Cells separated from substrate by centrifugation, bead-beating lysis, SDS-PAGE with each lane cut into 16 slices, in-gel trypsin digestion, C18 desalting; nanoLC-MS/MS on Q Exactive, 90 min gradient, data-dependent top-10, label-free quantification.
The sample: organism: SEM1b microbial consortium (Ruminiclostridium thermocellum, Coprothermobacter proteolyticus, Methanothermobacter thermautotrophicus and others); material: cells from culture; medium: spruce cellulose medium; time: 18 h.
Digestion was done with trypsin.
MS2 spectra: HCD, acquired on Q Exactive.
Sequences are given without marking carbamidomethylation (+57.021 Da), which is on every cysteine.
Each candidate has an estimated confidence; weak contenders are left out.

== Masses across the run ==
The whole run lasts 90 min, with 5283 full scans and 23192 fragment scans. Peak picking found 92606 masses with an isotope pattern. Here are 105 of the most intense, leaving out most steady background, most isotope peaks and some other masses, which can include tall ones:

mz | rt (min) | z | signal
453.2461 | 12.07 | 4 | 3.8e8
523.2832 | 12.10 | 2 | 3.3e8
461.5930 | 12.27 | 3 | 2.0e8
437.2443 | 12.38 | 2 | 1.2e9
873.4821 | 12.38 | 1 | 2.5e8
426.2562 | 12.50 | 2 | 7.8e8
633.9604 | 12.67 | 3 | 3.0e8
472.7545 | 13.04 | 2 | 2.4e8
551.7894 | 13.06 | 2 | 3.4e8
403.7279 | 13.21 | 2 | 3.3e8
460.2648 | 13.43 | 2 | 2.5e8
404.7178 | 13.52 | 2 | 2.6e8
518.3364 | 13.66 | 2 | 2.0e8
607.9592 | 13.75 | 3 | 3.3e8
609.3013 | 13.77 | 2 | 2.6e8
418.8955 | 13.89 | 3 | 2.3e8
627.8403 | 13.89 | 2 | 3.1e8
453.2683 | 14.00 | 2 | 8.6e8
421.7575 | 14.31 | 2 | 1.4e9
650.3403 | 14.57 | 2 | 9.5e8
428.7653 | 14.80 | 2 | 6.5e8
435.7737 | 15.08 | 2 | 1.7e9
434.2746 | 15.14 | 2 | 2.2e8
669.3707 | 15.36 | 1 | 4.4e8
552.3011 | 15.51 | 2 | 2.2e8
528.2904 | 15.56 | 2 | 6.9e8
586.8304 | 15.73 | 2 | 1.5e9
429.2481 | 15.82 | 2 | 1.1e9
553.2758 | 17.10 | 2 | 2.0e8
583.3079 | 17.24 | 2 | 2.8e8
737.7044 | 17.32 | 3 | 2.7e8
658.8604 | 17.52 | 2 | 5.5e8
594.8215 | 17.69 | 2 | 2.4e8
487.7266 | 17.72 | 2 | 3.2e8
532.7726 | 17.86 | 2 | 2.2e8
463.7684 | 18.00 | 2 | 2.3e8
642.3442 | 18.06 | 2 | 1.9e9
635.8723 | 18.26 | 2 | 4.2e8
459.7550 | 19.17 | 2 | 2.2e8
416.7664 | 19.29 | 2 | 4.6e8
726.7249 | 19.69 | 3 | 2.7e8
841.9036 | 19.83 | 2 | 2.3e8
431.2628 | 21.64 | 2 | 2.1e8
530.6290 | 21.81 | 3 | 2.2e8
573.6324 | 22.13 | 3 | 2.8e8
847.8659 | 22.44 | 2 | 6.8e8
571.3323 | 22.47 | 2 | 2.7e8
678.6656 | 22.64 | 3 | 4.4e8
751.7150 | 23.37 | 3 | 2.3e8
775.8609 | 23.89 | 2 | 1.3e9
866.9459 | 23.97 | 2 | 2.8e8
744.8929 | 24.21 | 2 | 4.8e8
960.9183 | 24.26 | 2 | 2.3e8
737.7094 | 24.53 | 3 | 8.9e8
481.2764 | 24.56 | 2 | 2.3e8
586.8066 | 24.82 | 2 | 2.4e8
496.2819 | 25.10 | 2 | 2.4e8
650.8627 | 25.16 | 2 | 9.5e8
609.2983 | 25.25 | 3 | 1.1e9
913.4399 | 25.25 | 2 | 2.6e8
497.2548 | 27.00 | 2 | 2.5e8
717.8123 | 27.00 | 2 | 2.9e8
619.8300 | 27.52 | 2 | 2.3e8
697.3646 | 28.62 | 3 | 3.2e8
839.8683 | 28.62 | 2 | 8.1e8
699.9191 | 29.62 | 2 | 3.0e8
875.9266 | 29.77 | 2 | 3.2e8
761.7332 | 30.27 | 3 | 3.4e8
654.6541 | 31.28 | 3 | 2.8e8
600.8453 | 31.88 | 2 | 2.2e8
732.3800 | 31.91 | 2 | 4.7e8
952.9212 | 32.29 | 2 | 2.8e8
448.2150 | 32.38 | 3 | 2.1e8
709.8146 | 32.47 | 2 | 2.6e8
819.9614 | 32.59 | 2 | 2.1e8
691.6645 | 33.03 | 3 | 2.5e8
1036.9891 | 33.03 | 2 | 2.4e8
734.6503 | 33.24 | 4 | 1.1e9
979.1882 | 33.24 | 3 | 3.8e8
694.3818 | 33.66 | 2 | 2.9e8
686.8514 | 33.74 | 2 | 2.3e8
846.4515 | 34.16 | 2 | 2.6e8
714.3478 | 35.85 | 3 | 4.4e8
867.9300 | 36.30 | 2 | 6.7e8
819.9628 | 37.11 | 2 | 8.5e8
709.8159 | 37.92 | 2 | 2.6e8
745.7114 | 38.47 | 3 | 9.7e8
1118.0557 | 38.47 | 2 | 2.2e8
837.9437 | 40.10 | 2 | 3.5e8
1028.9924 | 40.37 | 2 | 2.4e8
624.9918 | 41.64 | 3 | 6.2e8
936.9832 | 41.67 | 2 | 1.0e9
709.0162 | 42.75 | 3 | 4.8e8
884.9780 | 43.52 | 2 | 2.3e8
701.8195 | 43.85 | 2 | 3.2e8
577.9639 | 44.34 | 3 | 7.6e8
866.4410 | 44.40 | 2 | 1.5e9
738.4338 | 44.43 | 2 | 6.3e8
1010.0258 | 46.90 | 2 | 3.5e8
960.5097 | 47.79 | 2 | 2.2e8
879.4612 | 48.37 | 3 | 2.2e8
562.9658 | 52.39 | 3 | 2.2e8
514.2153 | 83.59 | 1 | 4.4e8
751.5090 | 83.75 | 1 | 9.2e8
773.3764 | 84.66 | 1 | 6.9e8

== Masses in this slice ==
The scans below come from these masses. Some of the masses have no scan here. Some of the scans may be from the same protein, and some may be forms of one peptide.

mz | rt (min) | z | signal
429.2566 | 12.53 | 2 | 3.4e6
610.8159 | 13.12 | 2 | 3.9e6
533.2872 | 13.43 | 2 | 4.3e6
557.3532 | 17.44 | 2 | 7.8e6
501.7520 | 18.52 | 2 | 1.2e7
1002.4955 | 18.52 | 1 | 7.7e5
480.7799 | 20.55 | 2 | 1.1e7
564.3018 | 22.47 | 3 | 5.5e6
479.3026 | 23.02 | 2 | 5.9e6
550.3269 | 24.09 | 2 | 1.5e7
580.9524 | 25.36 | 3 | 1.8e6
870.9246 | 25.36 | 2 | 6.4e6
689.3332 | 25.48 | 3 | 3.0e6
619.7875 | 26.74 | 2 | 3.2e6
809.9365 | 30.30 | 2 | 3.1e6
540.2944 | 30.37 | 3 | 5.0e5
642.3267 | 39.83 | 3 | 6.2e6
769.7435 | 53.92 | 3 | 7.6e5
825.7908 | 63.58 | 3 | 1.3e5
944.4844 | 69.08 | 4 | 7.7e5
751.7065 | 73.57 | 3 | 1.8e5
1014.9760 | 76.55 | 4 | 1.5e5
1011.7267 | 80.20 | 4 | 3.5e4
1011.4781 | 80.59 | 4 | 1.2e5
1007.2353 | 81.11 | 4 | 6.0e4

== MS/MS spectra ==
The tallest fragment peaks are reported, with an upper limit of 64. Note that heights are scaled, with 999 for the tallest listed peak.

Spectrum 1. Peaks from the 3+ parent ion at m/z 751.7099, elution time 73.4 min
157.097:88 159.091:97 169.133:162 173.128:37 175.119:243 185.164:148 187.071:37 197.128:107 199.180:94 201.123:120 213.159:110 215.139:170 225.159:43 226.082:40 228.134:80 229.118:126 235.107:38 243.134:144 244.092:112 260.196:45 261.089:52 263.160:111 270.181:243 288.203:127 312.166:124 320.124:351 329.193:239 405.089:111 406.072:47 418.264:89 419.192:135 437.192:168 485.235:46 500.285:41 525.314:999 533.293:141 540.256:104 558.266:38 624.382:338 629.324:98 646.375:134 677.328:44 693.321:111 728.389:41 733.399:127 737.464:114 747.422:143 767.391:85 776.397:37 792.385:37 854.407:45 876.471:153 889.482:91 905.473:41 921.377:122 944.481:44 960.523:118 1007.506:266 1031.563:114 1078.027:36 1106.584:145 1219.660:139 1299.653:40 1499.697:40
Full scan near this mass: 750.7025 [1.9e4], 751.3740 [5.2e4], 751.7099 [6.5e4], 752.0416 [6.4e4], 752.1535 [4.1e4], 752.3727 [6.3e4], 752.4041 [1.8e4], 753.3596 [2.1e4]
Ions assigned: -
Likeliest peptide: no reliable match

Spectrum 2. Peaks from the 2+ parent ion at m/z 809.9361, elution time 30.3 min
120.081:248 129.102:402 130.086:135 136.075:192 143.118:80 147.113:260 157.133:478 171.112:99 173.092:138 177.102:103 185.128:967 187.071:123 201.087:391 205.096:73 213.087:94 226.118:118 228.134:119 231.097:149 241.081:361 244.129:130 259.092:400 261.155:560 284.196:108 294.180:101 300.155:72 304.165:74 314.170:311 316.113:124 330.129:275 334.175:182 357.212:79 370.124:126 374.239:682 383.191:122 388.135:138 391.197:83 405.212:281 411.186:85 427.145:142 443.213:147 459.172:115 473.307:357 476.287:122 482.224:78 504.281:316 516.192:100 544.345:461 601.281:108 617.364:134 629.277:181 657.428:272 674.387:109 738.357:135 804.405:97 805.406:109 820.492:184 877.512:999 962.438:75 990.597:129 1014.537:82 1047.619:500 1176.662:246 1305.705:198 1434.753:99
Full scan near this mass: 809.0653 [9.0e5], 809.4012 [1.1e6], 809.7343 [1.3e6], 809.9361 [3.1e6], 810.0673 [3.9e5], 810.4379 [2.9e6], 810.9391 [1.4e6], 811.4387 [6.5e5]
Ions assigned: 147.113 = y1 | 261.155 = y2 | 374.239 = y3 | 473.307 = y4 | 544.345 = y5 | 657.428 = y6 | 820.492 = y7 | 877.512 = y8 | 990.597 = y9 | 1047.619 = y10 | 1176.662 = y11 | 1305.705 = y12 | 1434.753 = y13 | 185.128 = b2 | 314.170 = b3 | 443.213 = b4 | 629.277 = b6 | 962.438 = b9 | 129.102 = y1-H2O | 130.086 = y1-NH3 | 244.129 = y2-NH3 | 357.212 = y3-NH3 | 157.133 = a2 | 601.281 = a6 | 143.118 = internal GI-CO | 171.112 = internal GI | 173.092 = internal AE-CO | 187.071 = internal EG | 201.087 = internal AE | 228.134 = internal LN | 231.097 = internal EE-CO | 241.081 = internal EE-H2O | 259.092 = internal EE | 284.196 = internal IAV | 300.155 = internal EGI | 316.113 = internal EEG | 330.129 = internal AEE | 334.175 = internal IGY | 370.124 = internal EEE-H2O | 388.135 = internal EEE | 391.197 = internal GIGY | 405.212 = internal GYIA | 459.172 = internal AEEE | 136.075 = Y immonium
Likeliest peptide: IAEEEGIGYIAVLNK - 0.99
Protein: GTPase Der (engA, B5Y8P8, Coprothermobacter proteolyticus)
Another precursor seems to contribute: GFVYVHTPIITGSDAEGAGQMFK, charge 3, m/z 809.07; its peaks: 205.096 = b2 | 294.180 = y2 | 304.165 = b3 | 738.357 = y7 | 804.405 = b7 | 1014.537 = b9

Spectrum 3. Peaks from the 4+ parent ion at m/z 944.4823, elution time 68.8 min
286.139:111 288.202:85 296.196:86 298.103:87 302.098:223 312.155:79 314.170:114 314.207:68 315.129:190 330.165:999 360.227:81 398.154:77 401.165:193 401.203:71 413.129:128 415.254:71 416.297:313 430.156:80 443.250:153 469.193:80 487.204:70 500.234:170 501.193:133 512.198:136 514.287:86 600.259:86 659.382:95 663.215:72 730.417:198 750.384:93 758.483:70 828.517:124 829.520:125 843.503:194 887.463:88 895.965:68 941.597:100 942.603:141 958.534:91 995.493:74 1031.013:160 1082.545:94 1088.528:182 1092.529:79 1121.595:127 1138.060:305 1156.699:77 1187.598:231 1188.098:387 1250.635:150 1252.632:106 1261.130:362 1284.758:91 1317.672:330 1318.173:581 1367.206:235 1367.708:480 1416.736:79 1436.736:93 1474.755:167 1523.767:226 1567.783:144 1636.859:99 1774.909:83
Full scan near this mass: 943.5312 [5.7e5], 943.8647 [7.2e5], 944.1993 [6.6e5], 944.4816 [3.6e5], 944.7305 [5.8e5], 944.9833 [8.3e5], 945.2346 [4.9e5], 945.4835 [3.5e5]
Ions assigned: 416.297 = y3 | 659.382 = y5 | 730.417 = y6 | 843.503 = y7 | 958.534 = y8 | 1121.595 = y9 | 1250.635 = y10 | 1436.736 = y12 | 1523.767 = y13 | 1636.859 = y14 | 887.463 = y15++ | 995.493 = y17++ | 1031.013 = y18++ | 1088.528 = y19++ | 1138.060 = y20++ | 1187.598 = y21++ | 1261.130 = y22++ | 1317.672 = y23++ | 1367.206 = y24++ | 1416.736 = y25++ | 330.165 = b3 | 443.250 = b4 | 514.287 = b5 | 312.155 = b3-H2O | 415.254 = a4 | 286.139 = internal ADV | 302.098 = internal DAD | 314.170 = internal EIA | 315.129 = internal AQD | 360.227 = internal VLF | 401.165 = internal DADV | 430.156 = internal QDAD | 1188.098 = y21++ iso1 | 1318.173 = y23++ iso1 | 1367.708 = y24++ iso1
Likeliest peptide: SLEIAQDADVVLFVVDASEHLSSVEYDIAQDLRK - 0.99
Protein: GTPase Der (engA, B5Y8P8, Coprothermobacter proteolyticus)

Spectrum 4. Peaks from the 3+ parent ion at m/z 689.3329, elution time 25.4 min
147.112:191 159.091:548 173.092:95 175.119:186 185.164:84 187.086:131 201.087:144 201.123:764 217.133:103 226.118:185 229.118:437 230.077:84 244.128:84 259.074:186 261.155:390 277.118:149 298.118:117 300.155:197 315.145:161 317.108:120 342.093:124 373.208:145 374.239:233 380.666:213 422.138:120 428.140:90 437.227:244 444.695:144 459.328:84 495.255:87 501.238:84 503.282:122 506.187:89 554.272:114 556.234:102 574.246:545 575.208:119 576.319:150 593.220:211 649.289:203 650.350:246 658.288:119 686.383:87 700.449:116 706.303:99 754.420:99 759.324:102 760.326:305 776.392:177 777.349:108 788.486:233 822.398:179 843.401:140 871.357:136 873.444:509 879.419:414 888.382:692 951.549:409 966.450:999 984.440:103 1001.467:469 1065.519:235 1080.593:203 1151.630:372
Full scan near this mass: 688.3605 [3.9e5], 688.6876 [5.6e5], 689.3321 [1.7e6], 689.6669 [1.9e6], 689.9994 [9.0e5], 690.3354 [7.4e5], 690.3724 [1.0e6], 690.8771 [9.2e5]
Ions assigned: 147.112 = y1 | 261.155 = y2 | 374.239 = y3 | 503.282 = y4 | 650.350 = y5 | 822.398 = y7 | 879.419 = y8 | 966.450 = y9 | 1065.519 = y10 | 574.246 = b5 | 760.326 = b6 | 380.666 = b6++ | 888.382 = b7 | 444.695 = b7++ | 1001.467 = b8 | 501.238 = b8++ | 244.128 = y2-NH3 | 226.118 = b2-NH3 | 556.234 = b5-H2O | 871.357 = b7-NH3 | 984.440 = b8-NH3 | 230.077 = internal ND | 277.118 = internal FE | 315.145 = internal WQ | 317.108 = internal NDS | 159.091 = W immonium
Likeliest peptide: KNDSEWQLVSGGDFEINK - 0.99
Protein: DUF4340 domain-containing protein (Cthe_2709, A3DIX9, Acetivibrio thermocellus)

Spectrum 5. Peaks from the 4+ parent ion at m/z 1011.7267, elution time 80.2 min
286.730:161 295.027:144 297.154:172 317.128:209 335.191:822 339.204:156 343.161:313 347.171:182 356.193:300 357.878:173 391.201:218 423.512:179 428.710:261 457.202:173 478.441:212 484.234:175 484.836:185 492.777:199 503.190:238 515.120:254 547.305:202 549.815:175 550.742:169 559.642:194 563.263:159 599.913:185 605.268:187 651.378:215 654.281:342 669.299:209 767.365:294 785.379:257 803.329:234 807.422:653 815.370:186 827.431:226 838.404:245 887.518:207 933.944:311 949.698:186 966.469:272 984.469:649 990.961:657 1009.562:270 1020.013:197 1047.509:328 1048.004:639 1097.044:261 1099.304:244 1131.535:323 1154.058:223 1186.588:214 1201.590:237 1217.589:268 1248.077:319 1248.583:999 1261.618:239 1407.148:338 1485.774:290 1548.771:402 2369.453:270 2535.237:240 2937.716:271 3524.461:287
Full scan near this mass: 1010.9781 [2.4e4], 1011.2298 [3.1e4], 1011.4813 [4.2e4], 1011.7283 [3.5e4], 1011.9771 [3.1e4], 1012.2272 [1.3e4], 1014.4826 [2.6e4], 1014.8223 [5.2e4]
Ions assigned: 335.191 = y3 | 807.422 = y7 | 1548.771 = y14 | 1154.058 = y21++ | 1248.077 = y23++ | 343.161 = b3 | 457.202 = b5 | 785.379 = b9 | 984.469 = b11 | 1131.535 = b12 | 347.171 = y6-NH3++ | 654.281 = b8-H2O | 767.365 = b9-H2O | 838.404 = b10-H2O | 966.469 = b11-H2O | 317.128 = internal ANM | 1248.583 = y23++ iso1
Likeliest peptide: VDQGGGGTIAQFVANMGMDVIDCGVAVLSM[Oxidation]HSPFEVTSK selected as M+3 - 0.45; VDQGGGGTIAQFVANMGMDVIDCGVAVLSMH[Oxidation]SPFEVTSK selected as M+3 - 0.25; VDQGGGGTIAQFVAN[Deamidated]MGMDVIDCGVAVLSM[Oxidation]HSPFEVTSK selected as M+2 - 0.20
Protein: M18 family aminopeptidase (Cthe_0726, A3DDD2, Acetivibrio thermocellus)

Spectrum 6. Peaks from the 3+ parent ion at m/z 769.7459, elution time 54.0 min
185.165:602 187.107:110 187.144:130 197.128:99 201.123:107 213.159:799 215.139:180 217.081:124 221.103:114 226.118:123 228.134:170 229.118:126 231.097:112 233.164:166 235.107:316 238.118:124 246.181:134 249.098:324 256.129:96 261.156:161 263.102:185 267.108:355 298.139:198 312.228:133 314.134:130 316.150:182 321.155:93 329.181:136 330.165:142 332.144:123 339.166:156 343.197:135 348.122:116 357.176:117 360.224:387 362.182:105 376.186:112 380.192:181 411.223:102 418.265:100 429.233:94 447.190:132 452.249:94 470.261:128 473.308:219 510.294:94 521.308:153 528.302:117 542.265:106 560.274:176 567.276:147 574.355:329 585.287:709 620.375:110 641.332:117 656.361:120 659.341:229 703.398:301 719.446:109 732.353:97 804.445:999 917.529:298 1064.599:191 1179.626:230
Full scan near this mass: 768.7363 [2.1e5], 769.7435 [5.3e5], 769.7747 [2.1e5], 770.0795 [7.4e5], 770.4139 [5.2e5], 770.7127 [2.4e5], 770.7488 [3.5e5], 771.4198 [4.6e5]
Ions assigned: 246.181 = y2 | 360.224 = y3 | 473.308 = y4 | 574.355 = y5 | 703.398 = y6 | 804.445 = y7 | 917.529 = y8 | 1064.599 = y9 | 1179.626 = y10 | 213.159 = b2 | 312.228 = b3 | 528.302 = b5 | 659.341 = b6 | 343.197 = y3-NH3 | 510.294 = b5-H2O | 641.332 = b6-H2O | 185.165 = a2 | 187.107 = internal VS | 187.144 = internal TL-CO | 197.128 = internal TL-H2O | 201.123 = internal LD-CO | 215.139 = internal TL | 217.081 = internal SE | 228.134 = internal IN | 229.118 = internal LD | 231.097 = internal TE | 235.107 = internal DF-CO | 238.118 = internal PGT-H2O | 256.129 = internal PGT | 263.102 = internal DF | 298.139 = internal VSE-H2O | 314.134 = internal TET-H2O | 316.150 = internal VSE | 329.181 = internal TIN | 330.165 = internal TLD | 332.144 = internal TET | 348.122 = internal SEM | 357.176 = internal PGTT | 376.186 = internal LDF | 429.233 = internal LVSE | 447.190 = internal VSEM | 470.261 = internal PGTTL | 585.287 = internal PGTTLD
Likeliest peptide: VLVSEMPGTTLDFITETINVK - 0.99
Protein: GTPase Der (engA, B5Y8P8, Coprothermobacter proteolyticus)

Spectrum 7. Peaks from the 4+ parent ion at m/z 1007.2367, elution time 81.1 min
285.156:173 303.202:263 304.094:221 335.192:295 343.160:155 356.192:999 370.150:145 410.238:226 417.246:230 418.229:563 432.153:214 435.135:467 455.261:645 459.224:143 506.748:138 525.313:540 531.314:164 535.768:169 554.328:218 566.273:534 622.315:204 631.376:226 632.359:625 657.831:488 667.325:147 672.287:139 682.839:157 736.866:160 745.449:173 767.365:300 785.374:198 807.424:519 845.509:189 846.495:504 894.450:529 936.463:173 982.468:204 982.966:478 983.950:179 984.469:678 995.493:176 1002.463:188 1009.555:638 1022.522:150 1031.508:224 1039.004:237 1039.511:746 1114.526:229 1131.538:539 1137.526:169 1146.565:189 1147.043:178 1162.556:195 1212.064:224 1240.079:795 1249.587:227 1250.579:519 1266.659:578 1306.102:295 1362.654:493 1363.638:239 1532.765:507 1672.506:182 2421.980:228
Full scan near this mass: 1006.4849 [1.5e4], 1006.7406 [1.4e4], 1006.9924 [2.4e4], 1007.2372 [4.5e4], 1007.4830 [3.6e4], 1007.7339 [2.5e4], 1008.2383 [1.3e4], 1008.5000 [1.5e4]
Ions assigned: 335.192 = y3 | 807.424 = y7 | 894.450 = y8 | 1031.508 = y9 | 1162.556 = y10 | 1249.587 = y11 | 1362.654 = y12 | 1532.765 = y14 | 982.468 = y18++ | 1039.004 = y19++ | 1240.079 = y23++ | 343.160 = b3 | 672.287 = b8 | 785.374 = b9 | 984.469 = b11 | 1131.538 = b12 | 1137.526 = y21-NH3++ | 767.365 = b9-H2O | 1114.526 = b12-NH3 | 1002.463 = p-H2O++++ | 285.156 = internal VAN | 304.094 = internal GMD | 432.153 = internal DCGV | 435.135 = internal MGMD | 459.224 = internal MDVI | 982.966 = y18++ iso1 | 1039.511 = y19++ iso1 | 1250.579 = y11 iso1
Likeliest peptide: VDQGGGGTIAQFVANMGMDVIDCGVAVLSMHSPFEVTSK selected as M+1 - 0.85; VDQGGGGTIAQFVAN[Deamidated]MGMDVIDCGVAVLSMHSPFEVTSK - 0.05
Protein: M18 family aminopeptidase (Cthe_0726, A3DDD2, Acetivibrio thermocellus)

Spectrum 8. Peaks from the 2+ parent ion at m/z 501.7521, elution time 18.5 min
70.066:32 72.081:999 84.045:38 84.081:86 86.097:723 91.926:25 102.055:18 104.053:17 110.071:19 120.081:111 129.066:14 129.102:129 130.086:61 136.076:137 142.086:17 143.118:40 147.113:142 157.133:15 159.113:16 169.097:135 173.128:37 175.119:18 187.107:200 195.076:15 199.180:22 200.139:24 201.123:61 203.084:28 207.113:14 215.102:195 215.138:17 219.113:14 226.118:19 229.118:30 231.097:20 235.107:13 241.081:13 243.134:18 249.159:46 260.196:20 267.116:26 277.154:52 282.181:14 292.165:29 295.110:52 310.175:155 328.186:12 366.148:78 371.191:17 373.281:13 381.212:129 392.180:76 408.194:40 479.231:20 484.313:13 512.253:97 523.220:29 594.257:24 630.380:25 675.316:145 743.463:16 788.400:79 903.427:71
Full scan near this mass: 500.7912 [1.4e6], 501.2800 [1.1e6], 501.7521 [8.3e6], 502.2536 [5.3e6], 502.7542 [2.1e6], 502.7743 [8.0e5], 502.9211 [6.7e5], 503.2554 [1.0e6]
Ions assigned: 147.113 = y1 | 310.175 = y2 | 381.212 = y3 | 512.253 = y4 | 675.316 = y5 | 788.400 = y6 | 903.427 = y7 | 215.102 = b2 | 328.186 = b3 | 129.102 = y1-H2O | 130.086 = y1-NH3 | 292.165 = y2-H2O | 187.107 = a2 | 201.123 = internal DI-CO | 203.084 = internal MA | 207.113 = internal AY-CO | 229.118 = internal DI | 235.107 = internal AY | 249.159 = internal IY-CO | 267.116 = internal YM-CO | 277.154 = internal IY | 295.110 = internal YM | 366.148 = internal YMA | 392.180 = internal DIY | 408.194 = internal IYM | 479.231 = internal IYMA | 523.220 = internal DIYM | 72.081 = V immonium | 84.081 = K-NH3 immonium | 86.097 = L/I immonium | 104.053 = M immonium | 136.076 = Y immonium
Likeliest peptide: VDIYMAYK - 0.99
Protein: M18 family aminopeptidase (Cthe_0726, A3DDD2, Acetivibrio thermocellus)

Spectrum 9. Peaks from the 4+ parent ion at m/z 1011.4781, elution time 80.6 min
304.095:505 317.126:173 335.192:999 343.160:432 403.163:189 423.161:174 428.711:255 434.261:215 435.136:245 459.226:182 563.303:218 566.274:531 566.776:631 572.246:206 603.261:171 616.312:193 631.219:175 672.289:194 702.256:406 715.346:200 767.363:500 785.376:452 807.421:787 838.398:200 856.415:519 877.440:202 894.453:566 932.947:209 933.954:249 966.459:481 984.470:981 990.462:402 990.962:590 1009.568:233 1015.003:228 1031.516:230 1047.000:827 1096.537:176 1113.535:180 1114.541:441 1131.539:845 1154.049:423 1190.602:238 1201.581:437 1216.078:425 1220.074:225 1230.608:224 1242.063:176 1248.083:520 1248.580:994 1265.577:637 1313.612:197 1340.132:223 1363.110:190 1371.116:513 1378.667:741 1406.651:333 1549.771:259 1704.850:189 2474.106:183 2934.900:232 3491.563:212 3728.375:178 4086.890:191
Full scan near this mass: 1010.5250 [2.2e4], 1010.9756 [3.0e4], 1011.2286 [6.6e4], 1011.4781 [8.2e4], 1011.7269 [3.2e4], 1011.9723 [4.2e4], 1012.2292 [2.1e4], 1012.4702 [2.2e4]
Ions assigned: 335.192 = y3 | 434.261 = y4 | 563.303 = y5 | 807.421 = y7 | 894.453 = y8 | 1031.516 = y9 | 1265.577 = y11 | 1378.667 = y12 | 1704.850 = y16 | 932.947 = y17++ | 990.462 = y18++ | 1047.000 = y19++ | 1096.537 = y20++ | 1154.049 = y21++ | 1248.083 = y23++ | 1313.612 = y24++ | 1371.116 = y25++ | 343.160 = b3 | 672.289 = b8 | 785.376 = b9 | 856.415 = b10 | 984.470 = b11 | 1131.539 = b12 | 1230.608 = b13 | 1201.581 = y11-CH4SO | 1015.003 = y19-CH4SO++ | 1216.078 = y23-CH4SO++ | 767.363 = b9-H2O | 838.398 = b10-H2O | 966.459 = b11-H2O | 1113.535 = b12-H2O | 304.095 = internal N[Deamidated]MG | 317.126 = internal CGV | 403.163 = internal GMDV | 435.136 = internal N[Deamidated]MGM | 459.226 = internal MDVI | 990.962 = y18++ iso1 | 1114.541 = b12-H2O iso1 | 1248.580 = y23++ iso1
Likeliest peptide: VDQGGGGTIAQFVAN[Deamidated]MGMDVIDCGVAVLSM[Oxidation]HSPFEVTSK selected as M+1 - 0.45; VDQGGGGTIAQFVANMGMDVIDCGVAVLSM[Oxidation]HSPFEVTSK selected as M+2 - 0.45
Protein: M18 family aminopeptidase (Cthe_0726, A3DDD2, Acetivibrio thermocellus)

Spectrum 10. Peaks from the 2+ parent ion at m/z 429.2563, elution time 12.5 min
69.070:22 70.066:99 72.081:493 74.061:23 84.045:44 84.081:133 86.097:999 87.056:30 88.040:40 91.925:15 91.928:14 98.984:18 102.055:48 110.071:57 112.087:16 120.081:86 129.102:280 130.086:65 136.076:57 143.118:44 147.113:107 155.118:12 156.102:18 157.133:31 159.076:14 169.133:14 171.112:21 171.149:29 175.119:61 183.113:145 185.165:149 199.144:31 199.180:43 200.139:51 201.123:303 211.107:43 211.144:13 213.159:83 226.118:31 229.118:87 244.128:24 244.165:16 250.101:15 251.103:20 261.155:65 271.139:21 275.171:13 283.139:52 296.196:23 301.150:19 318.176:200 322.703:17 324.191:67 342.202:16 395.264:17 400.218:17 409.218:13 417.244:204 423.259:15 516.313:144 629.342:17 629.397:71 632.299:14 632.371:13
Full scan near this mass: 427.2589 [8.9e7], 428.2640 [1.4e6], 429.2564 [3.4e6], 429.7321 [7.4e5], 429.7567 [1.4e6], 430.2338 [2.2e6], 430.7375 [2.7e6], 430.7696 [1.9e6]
Ions assigned: 147.113 = y1 | 261.155 = y2 | 318.176 = y3 | 417.244 = y4 | 516.313 = y5 | 629.397 = y6 | 229.118 = b2 | 342.202 = b3 | 129.102 = y1-H2O | 130.086 = y1-NH3 | 244.128 = y2-NH3 | 301.150 = y3-NH3 | 400.218 = y4-NH3 | 211.107 = b2-H2O | 324.191 = b3-H2O | 423.259 = b4-H2O | 102.055 = a1 | 201.123 = a2 | 171.149 = internal VV-CO | 185.165 = internal VI-CO | 199.144 = internal VV | 213.159 = internal VI | 271.139 = internal VGN | 72.081 = V immonium | 84.045 = E-H2O immonium | 84.081 = K-NH3 immonium | 86.097 = L/I immonium | 87.056 = N immonium
Likeliest peptide: EVIVVGNK - 0.99
Protein: GTPase Der (engA, B5Y8P8, Coprothermobacter proteolyticus)

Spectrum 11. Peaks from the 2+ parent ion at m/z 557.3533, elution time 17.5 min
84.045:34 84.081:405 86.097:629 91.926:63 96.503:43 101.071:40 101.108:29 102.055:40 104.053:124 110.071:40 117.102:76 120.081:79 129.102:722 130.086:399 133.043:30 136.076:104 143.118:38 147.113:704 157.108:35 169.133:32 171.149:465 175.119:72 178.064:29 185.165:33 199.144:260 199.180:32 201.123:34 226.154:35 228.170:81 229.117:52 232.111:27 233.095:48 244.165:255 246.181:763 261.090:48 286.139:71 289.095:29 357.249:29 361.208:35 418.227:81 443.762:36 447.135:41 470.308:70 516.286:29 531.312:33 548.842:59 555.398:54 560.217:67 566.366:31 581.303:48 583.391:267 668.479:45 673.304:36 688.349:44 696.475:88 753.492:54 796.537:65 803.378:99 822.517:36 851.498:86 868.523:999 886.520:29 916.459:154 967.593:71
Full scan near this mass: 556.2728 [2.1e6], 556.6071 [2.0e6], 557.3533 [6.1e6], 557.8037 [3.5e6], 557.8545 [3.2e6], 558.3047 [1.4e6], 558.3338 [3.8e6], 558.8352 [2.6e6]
Ions assigned: 147.113 = y1 | 246.181 = y2 | 361.208 = y3 | 418.227 = y4 | 531.312 = y5 | 470.308 = b4 | 583.391 = b5 | 696.475 = b6 | 753.492 = b7 | 868.523 = b8 | 967.593 = b9 | 129.102 = y1-H2O | 130.086 = y1-NH3 | 228.170 = y2-H2O | 566.366 = b5-NH3 | 851.498 = b8-NH3 | 555.398 = a5 | 668.479 = a6 | 548.842 = p-NH3++ | 201.123 = internal VT | 286.139 = internal IGD | 84.081 = K-NH3 immonium | 86.097 = L/I immonium | 101.108 = K immonium
Likeliest peptide: RVTLLIGDVK - 0.99
Protein: DUF4340 domain-containing protein (Cthe_2709, A3DIX9, Acetivibrio thermocellus)
Another precursor seems to contribute: VVLDESDIPK, charge 2, m/z 557.80; its peaks: 199.144 = b2 | 244.165 = y2 | 357.249 = y3 | 688.349 = y6 | 803.378 = y7 | 916.459 = y8

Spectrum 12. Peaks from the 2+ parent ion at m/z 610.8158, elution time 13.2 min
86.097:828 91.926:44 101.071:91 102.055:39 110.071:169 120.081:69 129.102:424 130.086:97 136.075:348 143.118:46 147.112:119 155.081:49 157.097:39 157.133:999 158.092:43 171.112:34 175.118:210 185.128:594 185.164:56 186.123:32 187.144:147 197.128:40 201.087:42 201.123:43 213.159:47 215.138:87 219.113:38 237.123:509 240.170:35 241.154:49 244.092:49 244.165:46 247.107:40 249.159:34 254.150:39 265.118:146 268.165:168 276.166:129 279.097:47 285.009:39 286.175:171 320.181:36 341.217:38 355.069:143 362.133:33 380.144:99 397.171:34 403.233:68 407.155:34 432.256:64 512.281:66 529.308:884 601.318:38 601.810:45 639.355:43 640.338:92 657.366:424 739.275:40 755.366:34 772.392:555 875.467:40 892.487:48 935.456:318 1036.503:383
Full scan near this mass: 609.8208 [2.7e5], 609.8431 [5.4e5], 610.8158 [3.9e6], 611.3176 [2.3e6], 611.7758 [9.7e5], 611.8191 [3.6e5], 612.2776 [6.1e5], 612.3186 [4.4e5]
Ions assigned: 175.118 = y1 | 276.166 = y2 | 432.256 = y4 | 529.308 = y5 | 657.366 = y6 | 772.392 = y7 | 935.456 = y8 | 1036.503 = y9 | 185.128 = b2 | 286.175 = b3 | 158.092 = y1-NH3 | 512.281 = y5-NH3 | 639.355 = y6-H2O | 640.338 = y6-NH3 | 320.181 = y6-H2O++ | 755.366 = y7-NH3 | 268.165 = b3-H2O | 157.133 = a2 | 601.810 = p-H2O++ | 129.102 = internal GV-CO | 155.081 = internal PG | 157.097 = internal GV | 187.144 = internal LT-CO | 197.128 = internal LT-H2O | 201.123 = internal VT | 215.138 = internal LT | 237.123 = internal TY-CO | 244.092 = internal DQ | 247.107 = internal TY-H2O | 254.150 = internal PGV | 265.118 = internal TY | 279.097 = internal YD | 362.133 = internal TYD-H2O | 380.144 = internal TYD | 407.155 = internal YDQ | 86.097 = L/I immonium | 101.071 = Q immonium | 136.075 = Y immonium
Likeliest peptide: ALTYDQPGVTR - 0.99
Protein: GTPase Der (engA, B5Y8P8, Coprothermobacter proteolyticus)

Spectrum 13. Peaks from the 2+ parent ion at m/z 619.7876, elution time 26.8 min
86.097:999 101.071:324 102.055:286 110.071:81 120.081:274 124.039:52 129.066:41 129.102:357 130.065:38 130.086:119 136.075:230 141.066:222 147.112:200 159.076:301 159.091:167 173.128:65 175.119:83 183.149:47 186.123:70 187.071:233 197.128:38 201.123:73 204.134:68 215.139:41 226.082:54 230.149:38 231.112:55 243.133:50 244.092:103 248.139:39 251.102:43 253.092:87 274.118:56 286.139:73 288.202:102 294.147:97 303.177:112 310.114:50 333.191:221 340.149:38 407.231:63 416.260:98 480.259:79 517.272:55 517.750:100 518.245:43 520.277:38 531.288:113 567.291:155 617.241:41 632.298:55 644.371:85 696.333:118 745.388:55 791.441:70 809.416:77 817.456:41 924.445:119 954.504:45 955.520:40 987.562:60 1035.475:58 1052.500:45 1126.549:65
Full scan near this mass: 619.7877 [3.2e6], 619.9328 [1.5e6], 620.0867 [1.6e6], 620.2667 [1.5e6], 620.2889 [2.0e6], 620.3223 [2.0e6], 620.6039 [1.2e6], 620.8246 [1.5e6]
Ions assigned: 147.112 = y1 | 333.191 = y2 | 480.259 = y3 | 567.291 = y4 | 696.333 = y5 | 809.416 = y6 | 924.445 = y7 | 1052.500 = y8 | 187.071 = b2 | 129.102 = y1-H2O | 130.086 = y1-NH3 | 1035.475 = y8-NH3 | 517.750 = y8-H2O++ | 518.245 = y8-NH3++ | 159.076 = a2 | 215.139 = internal LE-CO | 243.133 = internal LE | 244.092 = internal QD | 86.097 = L/I immonium | 101.071 = Q immonium | 102.055 = E immonium | 120.081 = F immonium | 159.091 = W immonium
Likeliest peptide: GEQDLESFWK - 0.99
Protein: GTPase Der (engA, B5Y8P8, Coprothermobacter proteolyticus)

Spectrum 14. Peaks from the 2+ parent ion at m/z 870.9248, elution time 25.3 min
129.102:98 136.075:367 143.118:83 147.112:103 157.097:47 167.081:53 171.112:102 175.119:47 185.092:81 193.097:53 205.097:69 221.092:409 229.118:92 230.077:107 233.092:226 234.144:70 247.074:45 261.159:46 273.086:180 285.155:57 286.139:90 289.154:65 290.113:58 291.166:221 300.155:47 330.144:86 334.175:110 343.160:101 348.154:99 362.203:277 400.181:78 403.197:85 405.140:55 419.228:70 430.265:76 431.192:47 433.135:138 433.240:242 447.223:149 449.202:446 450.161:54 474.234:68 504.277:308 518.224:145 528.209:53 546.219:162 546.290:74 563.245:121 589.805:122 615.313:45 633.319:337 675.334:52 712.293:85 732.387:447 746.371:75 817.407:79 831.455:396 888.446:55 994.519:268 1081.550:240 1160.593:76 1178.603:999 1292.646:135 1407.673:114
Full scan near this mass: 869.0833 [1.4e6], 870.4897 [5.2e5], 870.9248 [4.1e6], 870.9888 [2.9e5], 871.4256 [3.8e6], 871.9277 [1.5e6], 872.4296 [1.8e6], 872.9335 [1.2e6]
Ions assigned: 147.112 = y1 | 234.144 = y2 | 291.166 = y3 | 362.203 = y4 | 433.240 = y5 | 504.277 = y6 | 633.319 = y7 | 732.387 = y8 | 831.455 = y9 | 994.519 = y10 | 1081.550 = y11 | 1178.603 = y12 | 589.805 = y12++ | 1292.646 = y13 | 1407.673 = y14 | 221.092 = b2 | 334.175 = b3 | 449.202 = b4 | 563.245 = b5 | 129.102 = y1-H2O | 615.313 = y7-H2O | 1160.593 = y12-H2O | 431.192 = b4-H2O | 546.219 = b5-NH3 | 193.097 = a2 | 143.118 = internal GL-CO | 157.097 = internal PS-CO | 167.081 = internal PS-H2O | 171.112 = internal GL | 185.092 = internal PS | 229.118 = internal LD | 230.077 = internal DN | 286.139 = internal GLD | 300.155 = internal VEA | 330.144 = internal PSY-H2O | 343.160 = internal LDN | 348.154 = internal PSY | 400.181 = internal GLDN | 447.223 = internal PSYV | 546.290 = internal PSYVV | 675.334 = internal PSYVVE | 136.075 = Y immonium
Likeliest peptide: YGLDNPSYVVEAAAGSK - 0.99
Protein: DUF4340 domain-containing protein (Cthe_2709, A3DIX9, Acetivibrio thermocellus)

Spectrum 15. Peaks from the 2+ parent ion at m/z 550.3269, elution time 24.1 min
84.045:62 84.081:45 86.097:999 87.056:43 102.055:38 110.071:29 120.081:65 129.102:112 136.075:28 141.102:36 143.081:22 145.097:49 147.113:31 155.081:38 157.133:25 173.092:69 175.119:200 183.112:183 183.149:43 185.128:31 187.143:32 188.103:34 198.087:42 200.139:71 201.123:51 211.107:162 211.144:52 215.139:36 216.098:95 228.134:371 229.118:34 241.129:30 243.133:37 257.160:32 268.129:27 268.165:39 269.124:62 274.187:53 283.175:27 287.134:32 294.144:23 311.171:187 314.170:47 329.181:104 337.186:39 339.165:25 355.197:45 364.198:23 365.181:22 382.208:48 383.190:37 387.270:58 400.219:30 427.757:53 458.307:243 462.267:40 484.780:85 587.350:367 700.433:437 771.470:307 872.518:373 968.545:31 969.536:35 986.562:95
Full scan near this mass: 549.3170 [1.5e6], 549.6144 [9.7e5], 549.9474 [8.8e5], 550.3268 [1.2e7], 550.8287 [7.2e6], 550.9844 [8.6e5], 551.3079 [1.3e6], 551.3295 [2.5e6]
Ions assigned: 175.119 = y1 | 274.187 = y2 | 387.270 = y3 | 458.307 = y4 | 587.350 = y5 | 700.433 = y6 | 771.470 = y7 | 872.518 = y8 | 986.562 = y9 | 228.134 = b2 | 329.181 = b3 | 400.219 = b4 | 257.160 = y2-NH3 | 427.757 = y8-H2O++ | 968.545 = y9-H2O | 969.536 = y9-NH3 | 484.780 = y9-H2O++ | 211.107 = b2-NH3 | 311.171 = b3-H2O | 382.208 = b4-H2O | 383.190 = b4-NH3 | 200.139 = a2 | 145.097 = internal TA-CO | 155.081 = internal TA-H2O | 157.133 = internal AL-CO | 173.092 = internal TA | 185.128 = internal AL | 188.103 = internal NT-CO | 198.087 = internal NT-H2O | 215.139 = internal LE-CO | 216.098 = internal NT | 243.133 = internal LE | 269.124 = internal NTA-H2O | 287.134 = internal NTA | 314.170 = internal ALE | 84.045 = E-H2O immonium | 86.097 = L/I immonium | 87.056 = N immonium | 102.055 = E immonium
Likeliest peptide: LNTALEALVR - 0.99
Protein: DUF4340 domain-containing protein (Cthe_2709, A3DIX9, Acetivibrio thermocellus)

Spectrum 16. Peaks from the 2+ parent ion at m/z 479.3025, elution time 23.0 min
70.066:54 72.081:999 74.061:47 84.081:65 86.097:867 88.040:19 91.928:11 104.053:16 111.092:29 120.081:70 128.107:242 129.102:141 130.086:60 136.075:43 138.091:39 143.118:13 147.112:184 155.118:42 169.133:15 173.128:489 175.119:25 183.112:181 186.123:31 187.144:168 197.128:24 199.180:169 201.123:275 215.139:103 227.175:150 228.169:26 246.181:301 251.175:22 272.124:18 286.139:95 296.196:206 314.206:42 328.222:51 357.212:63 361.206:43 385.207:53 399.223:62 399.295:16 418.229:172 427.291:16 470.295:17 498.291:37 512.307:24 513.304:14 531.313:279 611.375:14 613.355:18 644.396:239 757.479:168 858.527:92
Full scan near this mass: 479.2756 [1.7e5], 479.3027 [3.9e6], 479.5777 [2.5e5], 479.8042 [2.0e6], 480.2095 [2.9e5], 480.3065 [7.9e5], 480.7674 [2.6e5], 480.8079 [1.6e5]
Relative to scan 11, the neutral mass is about 156.10 Da lighter. The peaks in common include that scan's y1, y2, y3, y4 and y5. Moved by the same mass: scan 11's b4 to 314.206 (b3 here), b5 to 427.291 (b4 here).
Ions assigned: 147.112 = y1 | 246.181 = y2 | 361.206 = y3 | 418.229 = y4 | 531.313 = y5 | 644.396 = y6 | 757.479 = y7 | 858.527 = y8 | 201.123 = b2 | 314.206 = b3 | 427.291 = b4 | 129.102 = y1-H2O | 130.086 = y1-NH3 | 228.169 = y2-H2O | 513.304 = y5-H2O | 183.112 = b2-H2O | 296.196 = b3-H2O | 173.128 = a2 | 399.295 = a4 | 470.295 = p-H2O++ | 187.144 = internal TL-CO | 197.128 = internal TL-H2O | 199.180 = internal LL-CO | 215.139 = internal TL | 227.175 = internal LL | 272.124 = internal GDV | 286.139 = internal IGD | 328.222 = internal TLL | 385.207 = internal IGDV | 399.223 = internal LIGD | 72.081 = V immonium | 74.061 = T immonium | 84.081 = K-NH3 immonium | 86.097 = L/I immonium | 88.040 = D immonium
Likeliest peptide: VTLLIGDVK - 0.99
Protein: DUF4340 domain-containing protein (Cthe_2709, A3DIX9, Acetivibrio thermocellus)

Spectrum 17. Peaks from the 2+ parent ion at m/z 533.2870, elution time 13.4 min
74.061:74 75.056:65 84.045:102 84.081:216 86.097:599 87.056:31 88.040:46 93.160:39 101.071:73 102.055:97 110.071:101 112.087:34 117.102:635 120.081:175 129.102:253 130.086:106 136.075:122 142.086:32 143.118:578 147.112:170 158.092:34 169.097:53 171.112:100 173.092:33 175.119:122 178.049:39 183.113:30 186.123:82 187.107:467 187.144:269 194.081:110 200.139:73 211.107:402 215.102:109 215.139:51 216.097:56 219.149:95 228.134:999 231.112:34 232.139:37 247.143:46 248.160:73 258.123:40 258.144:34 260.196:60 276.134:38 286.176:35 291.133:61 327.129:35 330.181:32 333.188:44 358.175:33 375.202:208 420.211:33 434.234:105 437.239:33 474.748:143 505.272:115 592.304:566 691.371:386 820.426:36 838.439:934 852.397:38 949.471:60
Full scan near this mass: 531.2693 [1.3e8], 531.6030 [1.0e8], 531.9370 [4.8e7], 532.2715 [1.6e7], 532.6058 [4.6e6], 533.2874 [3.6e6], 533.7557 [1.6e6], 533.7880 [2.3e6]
Ions assigned: 175.119 = y1 | 232.139 = y2 | 333.188 = y3 | 434.234 = y4 | 505.272 = y5 | 592.304 = y6 | 691.371 = y7 | 838.439 = y8 | 228.134 = b2 | 375.202 = b3 | 158.092 = y1-NH3 | 820.426 = y8-H2O | 949.471 = y9-NH3 | 474.748 = y9-H2O++ | 211.107 = b2-NH3 | 358.175 = b3-NH3 | 200.139 = a2 | 169.097 = internal VS-H2O | 173.092 = internal AT | 187.107 = internal VS | 219.149 = internal FV-CO | 247.143 = internal FV | 258.144 = internal VSA | 276.134 = internal QF | 74.061 = T immonium | 84.045 = Q-NH3 immonium | 101.071 = Q immonium | 112.087 = R-NH3 immonium | 120.081 = F immonium
Likeliest peptide: VQFVSATTGR - 0.99
Protein: GTPase Der (engA, B5Y8P8, Coprothermobacter proteolyticus)

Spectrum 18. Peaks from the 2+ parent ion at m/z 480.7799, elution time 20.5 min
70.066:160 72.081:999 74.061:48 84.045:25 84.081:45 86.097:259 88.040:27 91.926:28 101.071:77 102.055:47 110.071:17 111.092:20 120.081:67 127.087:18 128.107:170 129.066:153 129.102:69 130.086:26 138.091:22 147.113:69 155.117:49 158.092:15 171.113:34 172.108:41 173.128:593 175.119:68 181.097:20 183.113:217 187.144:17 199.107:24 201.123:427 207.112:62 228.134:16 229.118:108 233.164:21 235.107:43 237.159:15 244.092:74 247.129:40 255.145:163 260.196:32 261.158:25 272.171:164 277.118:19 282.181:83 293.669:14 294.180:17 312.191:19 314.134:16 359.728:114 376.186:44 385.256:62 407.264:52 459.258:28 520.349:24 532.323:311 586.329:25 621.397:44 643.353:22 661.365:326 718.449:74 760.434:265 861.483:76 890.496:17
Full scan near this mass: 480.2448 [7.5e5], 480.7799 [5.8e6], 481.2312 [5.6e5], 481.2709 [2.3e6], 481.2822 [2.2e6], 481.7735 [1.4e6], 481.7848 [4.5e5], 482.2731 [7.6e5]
Ions assigned: 175.119 = y1 | 272.171 = y2 | 385.256 = y3 | 532.323 = y4 | 661.365 = y5 | 760.434 = y6 | 861.483 = y7 | 201.123 = b2 | 158.092 = y1-NH3 | 255.145 = y2-NH3 | 643.353 = y5-H2O | 183.113 = b2-H2O | 282.181 = b3-H2O | 173.128 = a2 | 229.118 = internal VE | 233.164 = internal FI-CO | 261.158 = internal FI | 277.118 = internal EF | 376.186 = internal VEF | 70.066 = P immonium | 72.081 = V immonium | 74.061 = T immonium | 84.045 = E-H2O immonium | 86.097 = L/I immonium | 102.055 = E immonium | 120.081 = F immonium
Likeliest peptide: VTVEFIPR - 0.99
Protein: DUF4340 domain-containing protein (Cthe_2709, A3DIX9, Acetivibrio thermocellus)

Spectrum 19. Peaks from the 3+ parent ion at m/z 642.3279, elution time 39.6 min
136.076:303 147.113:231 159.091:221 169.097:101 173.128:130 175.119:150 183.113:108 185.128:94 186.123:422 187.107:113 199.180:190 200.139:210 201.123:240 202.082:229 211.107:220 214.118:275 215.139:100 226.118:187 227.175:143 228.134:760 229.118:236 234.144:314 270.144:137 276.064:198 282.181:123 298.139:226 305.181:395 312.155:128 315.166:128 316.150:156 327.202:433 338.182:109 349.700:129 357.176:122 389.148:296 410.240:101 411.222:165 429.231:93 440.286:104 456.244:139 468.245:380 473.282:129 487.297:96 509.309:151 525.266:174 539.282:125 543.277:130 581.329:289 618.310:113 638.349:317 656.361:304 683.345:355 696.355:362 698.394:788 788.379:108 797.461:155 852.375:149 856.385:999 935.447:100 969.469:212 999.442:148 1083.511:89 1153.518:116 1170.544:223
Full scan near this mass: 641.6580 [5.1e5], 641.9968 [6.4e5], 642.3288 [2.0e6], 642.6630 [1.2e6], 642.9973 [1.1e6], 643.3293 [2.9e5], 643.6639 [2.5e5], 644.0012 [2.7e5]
Ions assigned: 147.113 = y1 | 234.144 = y2 | 305.181 = y3 | 468.245 = y4 | 581.329 = y5 | 696.355 = y6 | 856.385 = y7 | 969.469 = y8 | 1083.511 = y9 | 1170.544 = y10 | 228.134 = b2 | 327.202 = b3 | 456.244 = b4 | 543.277 = b5 | 656.361 = b6 | 1153.518 = y10-NH3 | 683.345 = y12-NH3++ | 211.107 = b2-NH3 | 525.266 = b5-H2O | 638.349 = b6-H2O | 200.139 = a2 | 169.097 = internal VS-H2O | 173.128 = internal SI-CO | 183.113 = internal SI-H2O | 187.107 = internal VS | 201.123 = internal SI | 202.082 = internal SN | 229.118 = internal VE | 276.064 = internal CD | 298.139 = internal VES-H2O | 315.166 = internal SNI | 316.150 = internal VES | 357.176 = internal QVE | 389.148 = internal ICD | 429.231 = internal VESI | 136.076 = Y immonium
Likeliest peptide: VQVESIVSNICDLYASK - 0.99
Protein: DUF4340 domain-containing protein (Cthe_2709, A3DIX9, Acetivibrio thermocellus)
Another precursor seems to contribute: NVLIITDGVFSM[Oxidation]DGDIAK, charge 3, m/z 642.00; its peaks: 214.118 = b2 | 440.286 = b4 | 618.310 = y6 | 852.375 = y8 | 999.442 = y9

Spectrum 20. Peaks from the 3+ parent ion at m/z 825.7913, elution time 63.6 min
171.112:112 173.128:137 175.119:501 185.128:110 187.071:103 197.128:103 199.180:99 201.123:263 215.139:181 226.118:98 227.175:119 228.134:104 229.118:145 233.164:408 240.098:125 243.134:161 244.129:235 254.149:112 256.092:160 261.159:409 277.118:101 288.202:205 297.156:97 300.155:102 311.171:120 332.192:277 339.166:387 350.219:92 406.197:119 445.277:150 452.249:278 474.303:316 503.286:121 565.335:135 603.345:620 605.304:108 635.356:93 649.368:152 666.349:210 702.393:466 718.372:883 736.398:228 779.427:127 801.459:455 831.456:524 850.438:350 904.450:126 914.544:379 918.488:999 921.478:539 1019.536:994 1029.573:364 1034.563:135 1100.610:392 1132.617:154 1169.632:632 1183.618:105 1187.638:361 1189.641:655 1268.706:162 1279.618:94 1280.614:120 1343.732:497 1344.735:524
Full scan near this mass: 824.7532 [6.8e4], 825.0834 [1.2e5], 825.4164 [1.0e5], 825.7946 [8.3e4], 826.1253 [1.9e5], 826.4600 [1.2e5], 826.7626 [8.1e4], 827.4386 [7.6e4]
Ions assigned: 175.119 = y1 | 288.202 = y2 | 474.303 = y4 | 603.345 = y5 | 718.372 = y6 | 831.456 = y7 | 918.488 = y8 | 1019.536 = y9 | 1132.617 = y10 | 1189.641 = y11 | 240.098 = b2 | 339.166 = b3 | 452.249 = b4 | 565.335 = b5 | 702.393 = b6 | 801.459 = b7 | 914.544 = b8 | 1029.573 = b9 | 1100.610 = b10 | 1187.638 = b11 | 1343.732 = b13 | 779.427 = b15++ | 1169.632 = b11-H2O | 1268.706 = b12-H2O | 311.171 = a3 | 171.112 = internal GL | 173.128 = internal SL-CO | 187.071 = internal DA | 197.128 = internal LT-H2O | 199.180 = internal LI-CO | 201.123 = internal SL | 215.139 = internal LT | 226.118 = internal SVG-H2O | 227.175 = internal LI | 228.134 = internal QV | 229.118 = internal ID | 244.129 = internal SVG | 300.155 = internal IDA | 350.219 = internal IHV | 1344.735 = b13 iso1
Likeliest peptide: [Gln->pyro-Glu]-QQVLIHVIDASVGLTSLDESVIR - 0.90
Protein: GTPase Der (engA, B5Y8P8, Coprothermobacter proteolyticus)

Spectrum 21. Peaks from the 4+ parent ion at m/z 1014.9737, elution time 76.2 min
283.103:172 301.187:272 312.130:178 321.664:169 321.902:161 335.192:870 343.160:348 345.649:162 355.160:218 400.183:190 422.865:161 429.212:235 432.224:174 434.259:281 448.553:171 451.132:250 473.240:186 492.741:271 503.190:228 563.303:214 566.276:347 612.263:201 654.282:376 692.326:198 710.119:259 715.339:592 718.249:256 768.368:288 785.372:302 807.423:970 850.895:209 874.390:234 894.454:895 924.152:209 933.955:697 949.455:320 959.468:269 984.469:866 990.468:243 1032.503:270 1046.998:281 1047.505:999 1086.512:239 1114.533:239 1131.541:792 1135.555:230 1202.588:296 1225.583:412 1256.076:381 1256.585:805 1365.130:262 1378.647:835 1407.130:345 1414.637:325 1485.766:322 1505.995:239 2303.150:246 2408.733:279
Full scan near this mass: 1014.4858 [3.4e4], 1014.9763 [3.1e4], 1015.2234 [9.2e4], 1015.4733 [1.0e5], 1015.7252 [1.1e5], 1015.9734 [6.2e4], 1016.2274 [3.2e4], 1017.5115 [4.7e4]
Ions assigned: 335.192 = y3 | 434.259 = y4 | 563.303 = y5 | 807.423 = y7 | 894.454 = y8 | 1378.647 = y12 | 990.468 = y18++ | 1046.998 = y19++ | 1256.076 = y23++ | 343.160 = b3 | 400.183 = b4 | 785.372 = b9 | 984.469 = b11 | 1131.541 = b12 | 654.282 = b8-H2O | 432.224 = internal FVAN | 451.132 = internal MGM[Oxidation]D | 473.240 = internal PFEV | 1256.585 = y23++ iso1
Likeliest peptide: VDQGGGGTIAQFVANMGM[Oxidation]DVIDCGVAVLSM[Oxidation]HSPFEVTSK - 0.80; VDQGGGGTIAQFVANM[Oxidation]GMDVIDCGVAVLSM[Oxidation]HSPFEVTSK - 0.05
Protein: M18 family aminopeptidase (Cthe_0726, A3DDD2, Acetivibrio thermocellus)

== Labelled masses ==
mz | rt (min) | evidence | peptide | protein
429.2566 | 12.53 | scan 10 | EVIVVGNK | engA
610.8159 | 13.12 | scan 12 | ALTYDQPGVTR | engA
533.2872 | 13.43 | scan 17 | VQFVSATTGR | engA
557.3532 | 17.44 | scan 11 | RVTLLIGDVK | DUF4340 domain-containing protein (A3DIX9)
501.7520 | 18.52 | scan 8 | VDIYMAYK | M18 family aminopeptidase (A3DDD2)
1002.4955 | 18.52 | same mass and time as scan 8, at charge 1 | VDIYMAYK | M18 family aminopeptidase (A3DDD2)
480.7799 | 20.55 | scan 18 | VTVEFIPR | DUF4340 domain-containing protein (A3DIX9)
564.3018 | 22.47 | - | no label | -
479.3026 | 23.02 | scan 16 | VTLLIGDVK | DUF4340 domain-containing protein (A3DIX9)
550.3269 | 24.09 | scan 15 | LNTALEALVR | DUF4340 domain-containing protein (A3DIX9)
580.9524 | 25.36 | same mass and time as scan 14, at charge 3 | YGLDNPSYVVEAAAGSK | DUF4340 domain-containing protein (A3DIX9)
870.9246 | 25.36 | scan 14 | YGLDNPSYVVEAAAGSK | DUF4340 domain-containing protein (A3DIX9)
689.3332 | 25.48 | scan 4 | KNDSEWQLVSGGDFEINK | DUF4340 domain-containing protein (A3DIX9)
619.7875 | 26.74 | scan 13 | GEQDLESFWK | engA
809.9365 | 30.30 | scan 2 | IAEEEGIGYIAVLNK | engA
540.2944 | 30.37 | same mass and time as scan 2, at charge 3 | IAEEEGIGYIAVLNK | engA
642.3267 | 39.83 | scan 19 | VQVESIVSNICDLYASK | DUF4340 domain-containing protein (A3DIX9)
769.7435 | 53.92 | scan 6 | VLVSEMPGTTLDFITETINVK | engA
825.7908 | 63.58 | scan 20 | [Gln->pyro-Glu]-QQVLIHVIDASVGLTSLDESVIR | engA
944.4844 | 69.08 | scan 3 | SLEIAQDADVVLFVVDASEHLSSVEYDIAQDLRK | engA
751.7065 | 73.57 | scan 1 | no label | -
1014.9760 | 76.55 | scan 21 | VDQGGGGTIAQFVANMGM[Oxidation]DVIDCGVAVLSM[Oxidation]HSPFEVTSK (site uncertain) | M18 family aminopeptidase (A3DDD2)
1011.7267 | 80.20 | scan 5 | VDQGGGGTIAQFVANMGMDVIDCGVAVLSM[Oxidation]HSPFEVTSK selected as M+3 (modification uncertain) | M18 family aminopeptidase (A3DDD2)
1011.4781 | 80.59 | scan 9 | VDQGGGGTIAQFVAN[Deamidated]MGMDVIDCGVAVLSM[Oxidation]HSPFEVTSK selected as M+1 (uncertain) | M18 family aminopeptidase (A3DDD2)
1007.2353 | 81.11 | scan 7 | VDQGGGGTIAQFVANMGMDVIDCGVAVLSMHSPFEVTSK selected as M+1 | M18 family aminopeptidase (A3DDD2)

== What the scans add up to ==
- Scans 2, 3, 6, 10, 12, 13, 17 and 20: 8 peptides of GTPase Der (engA, B5Y8P8, Coprothermobacter proteolyticus). These scans cover residues 27-37, 62-71, 73-106, 110-117, 137-146, 198-218 and 256-293 of its 425 residues.
- Scans 4, 11, 14, 15, 16, 18 and 19: 7 peptides of DUF4340 domain-containing protein (Cthe_2709, A3DIX9, Acetivibrio thermocellus). These scans cover residues 68-102, 225-234, 251-277 and 436-443 of its 492 residues.
- Scans 5, 7, 8, 9 and 21: 2 peptides of M18 family aminopeptidase (Cthe_0726, A3DDD2, Acetivibrio thermocellus). These scans cover residues 444-490 of its 500 residues.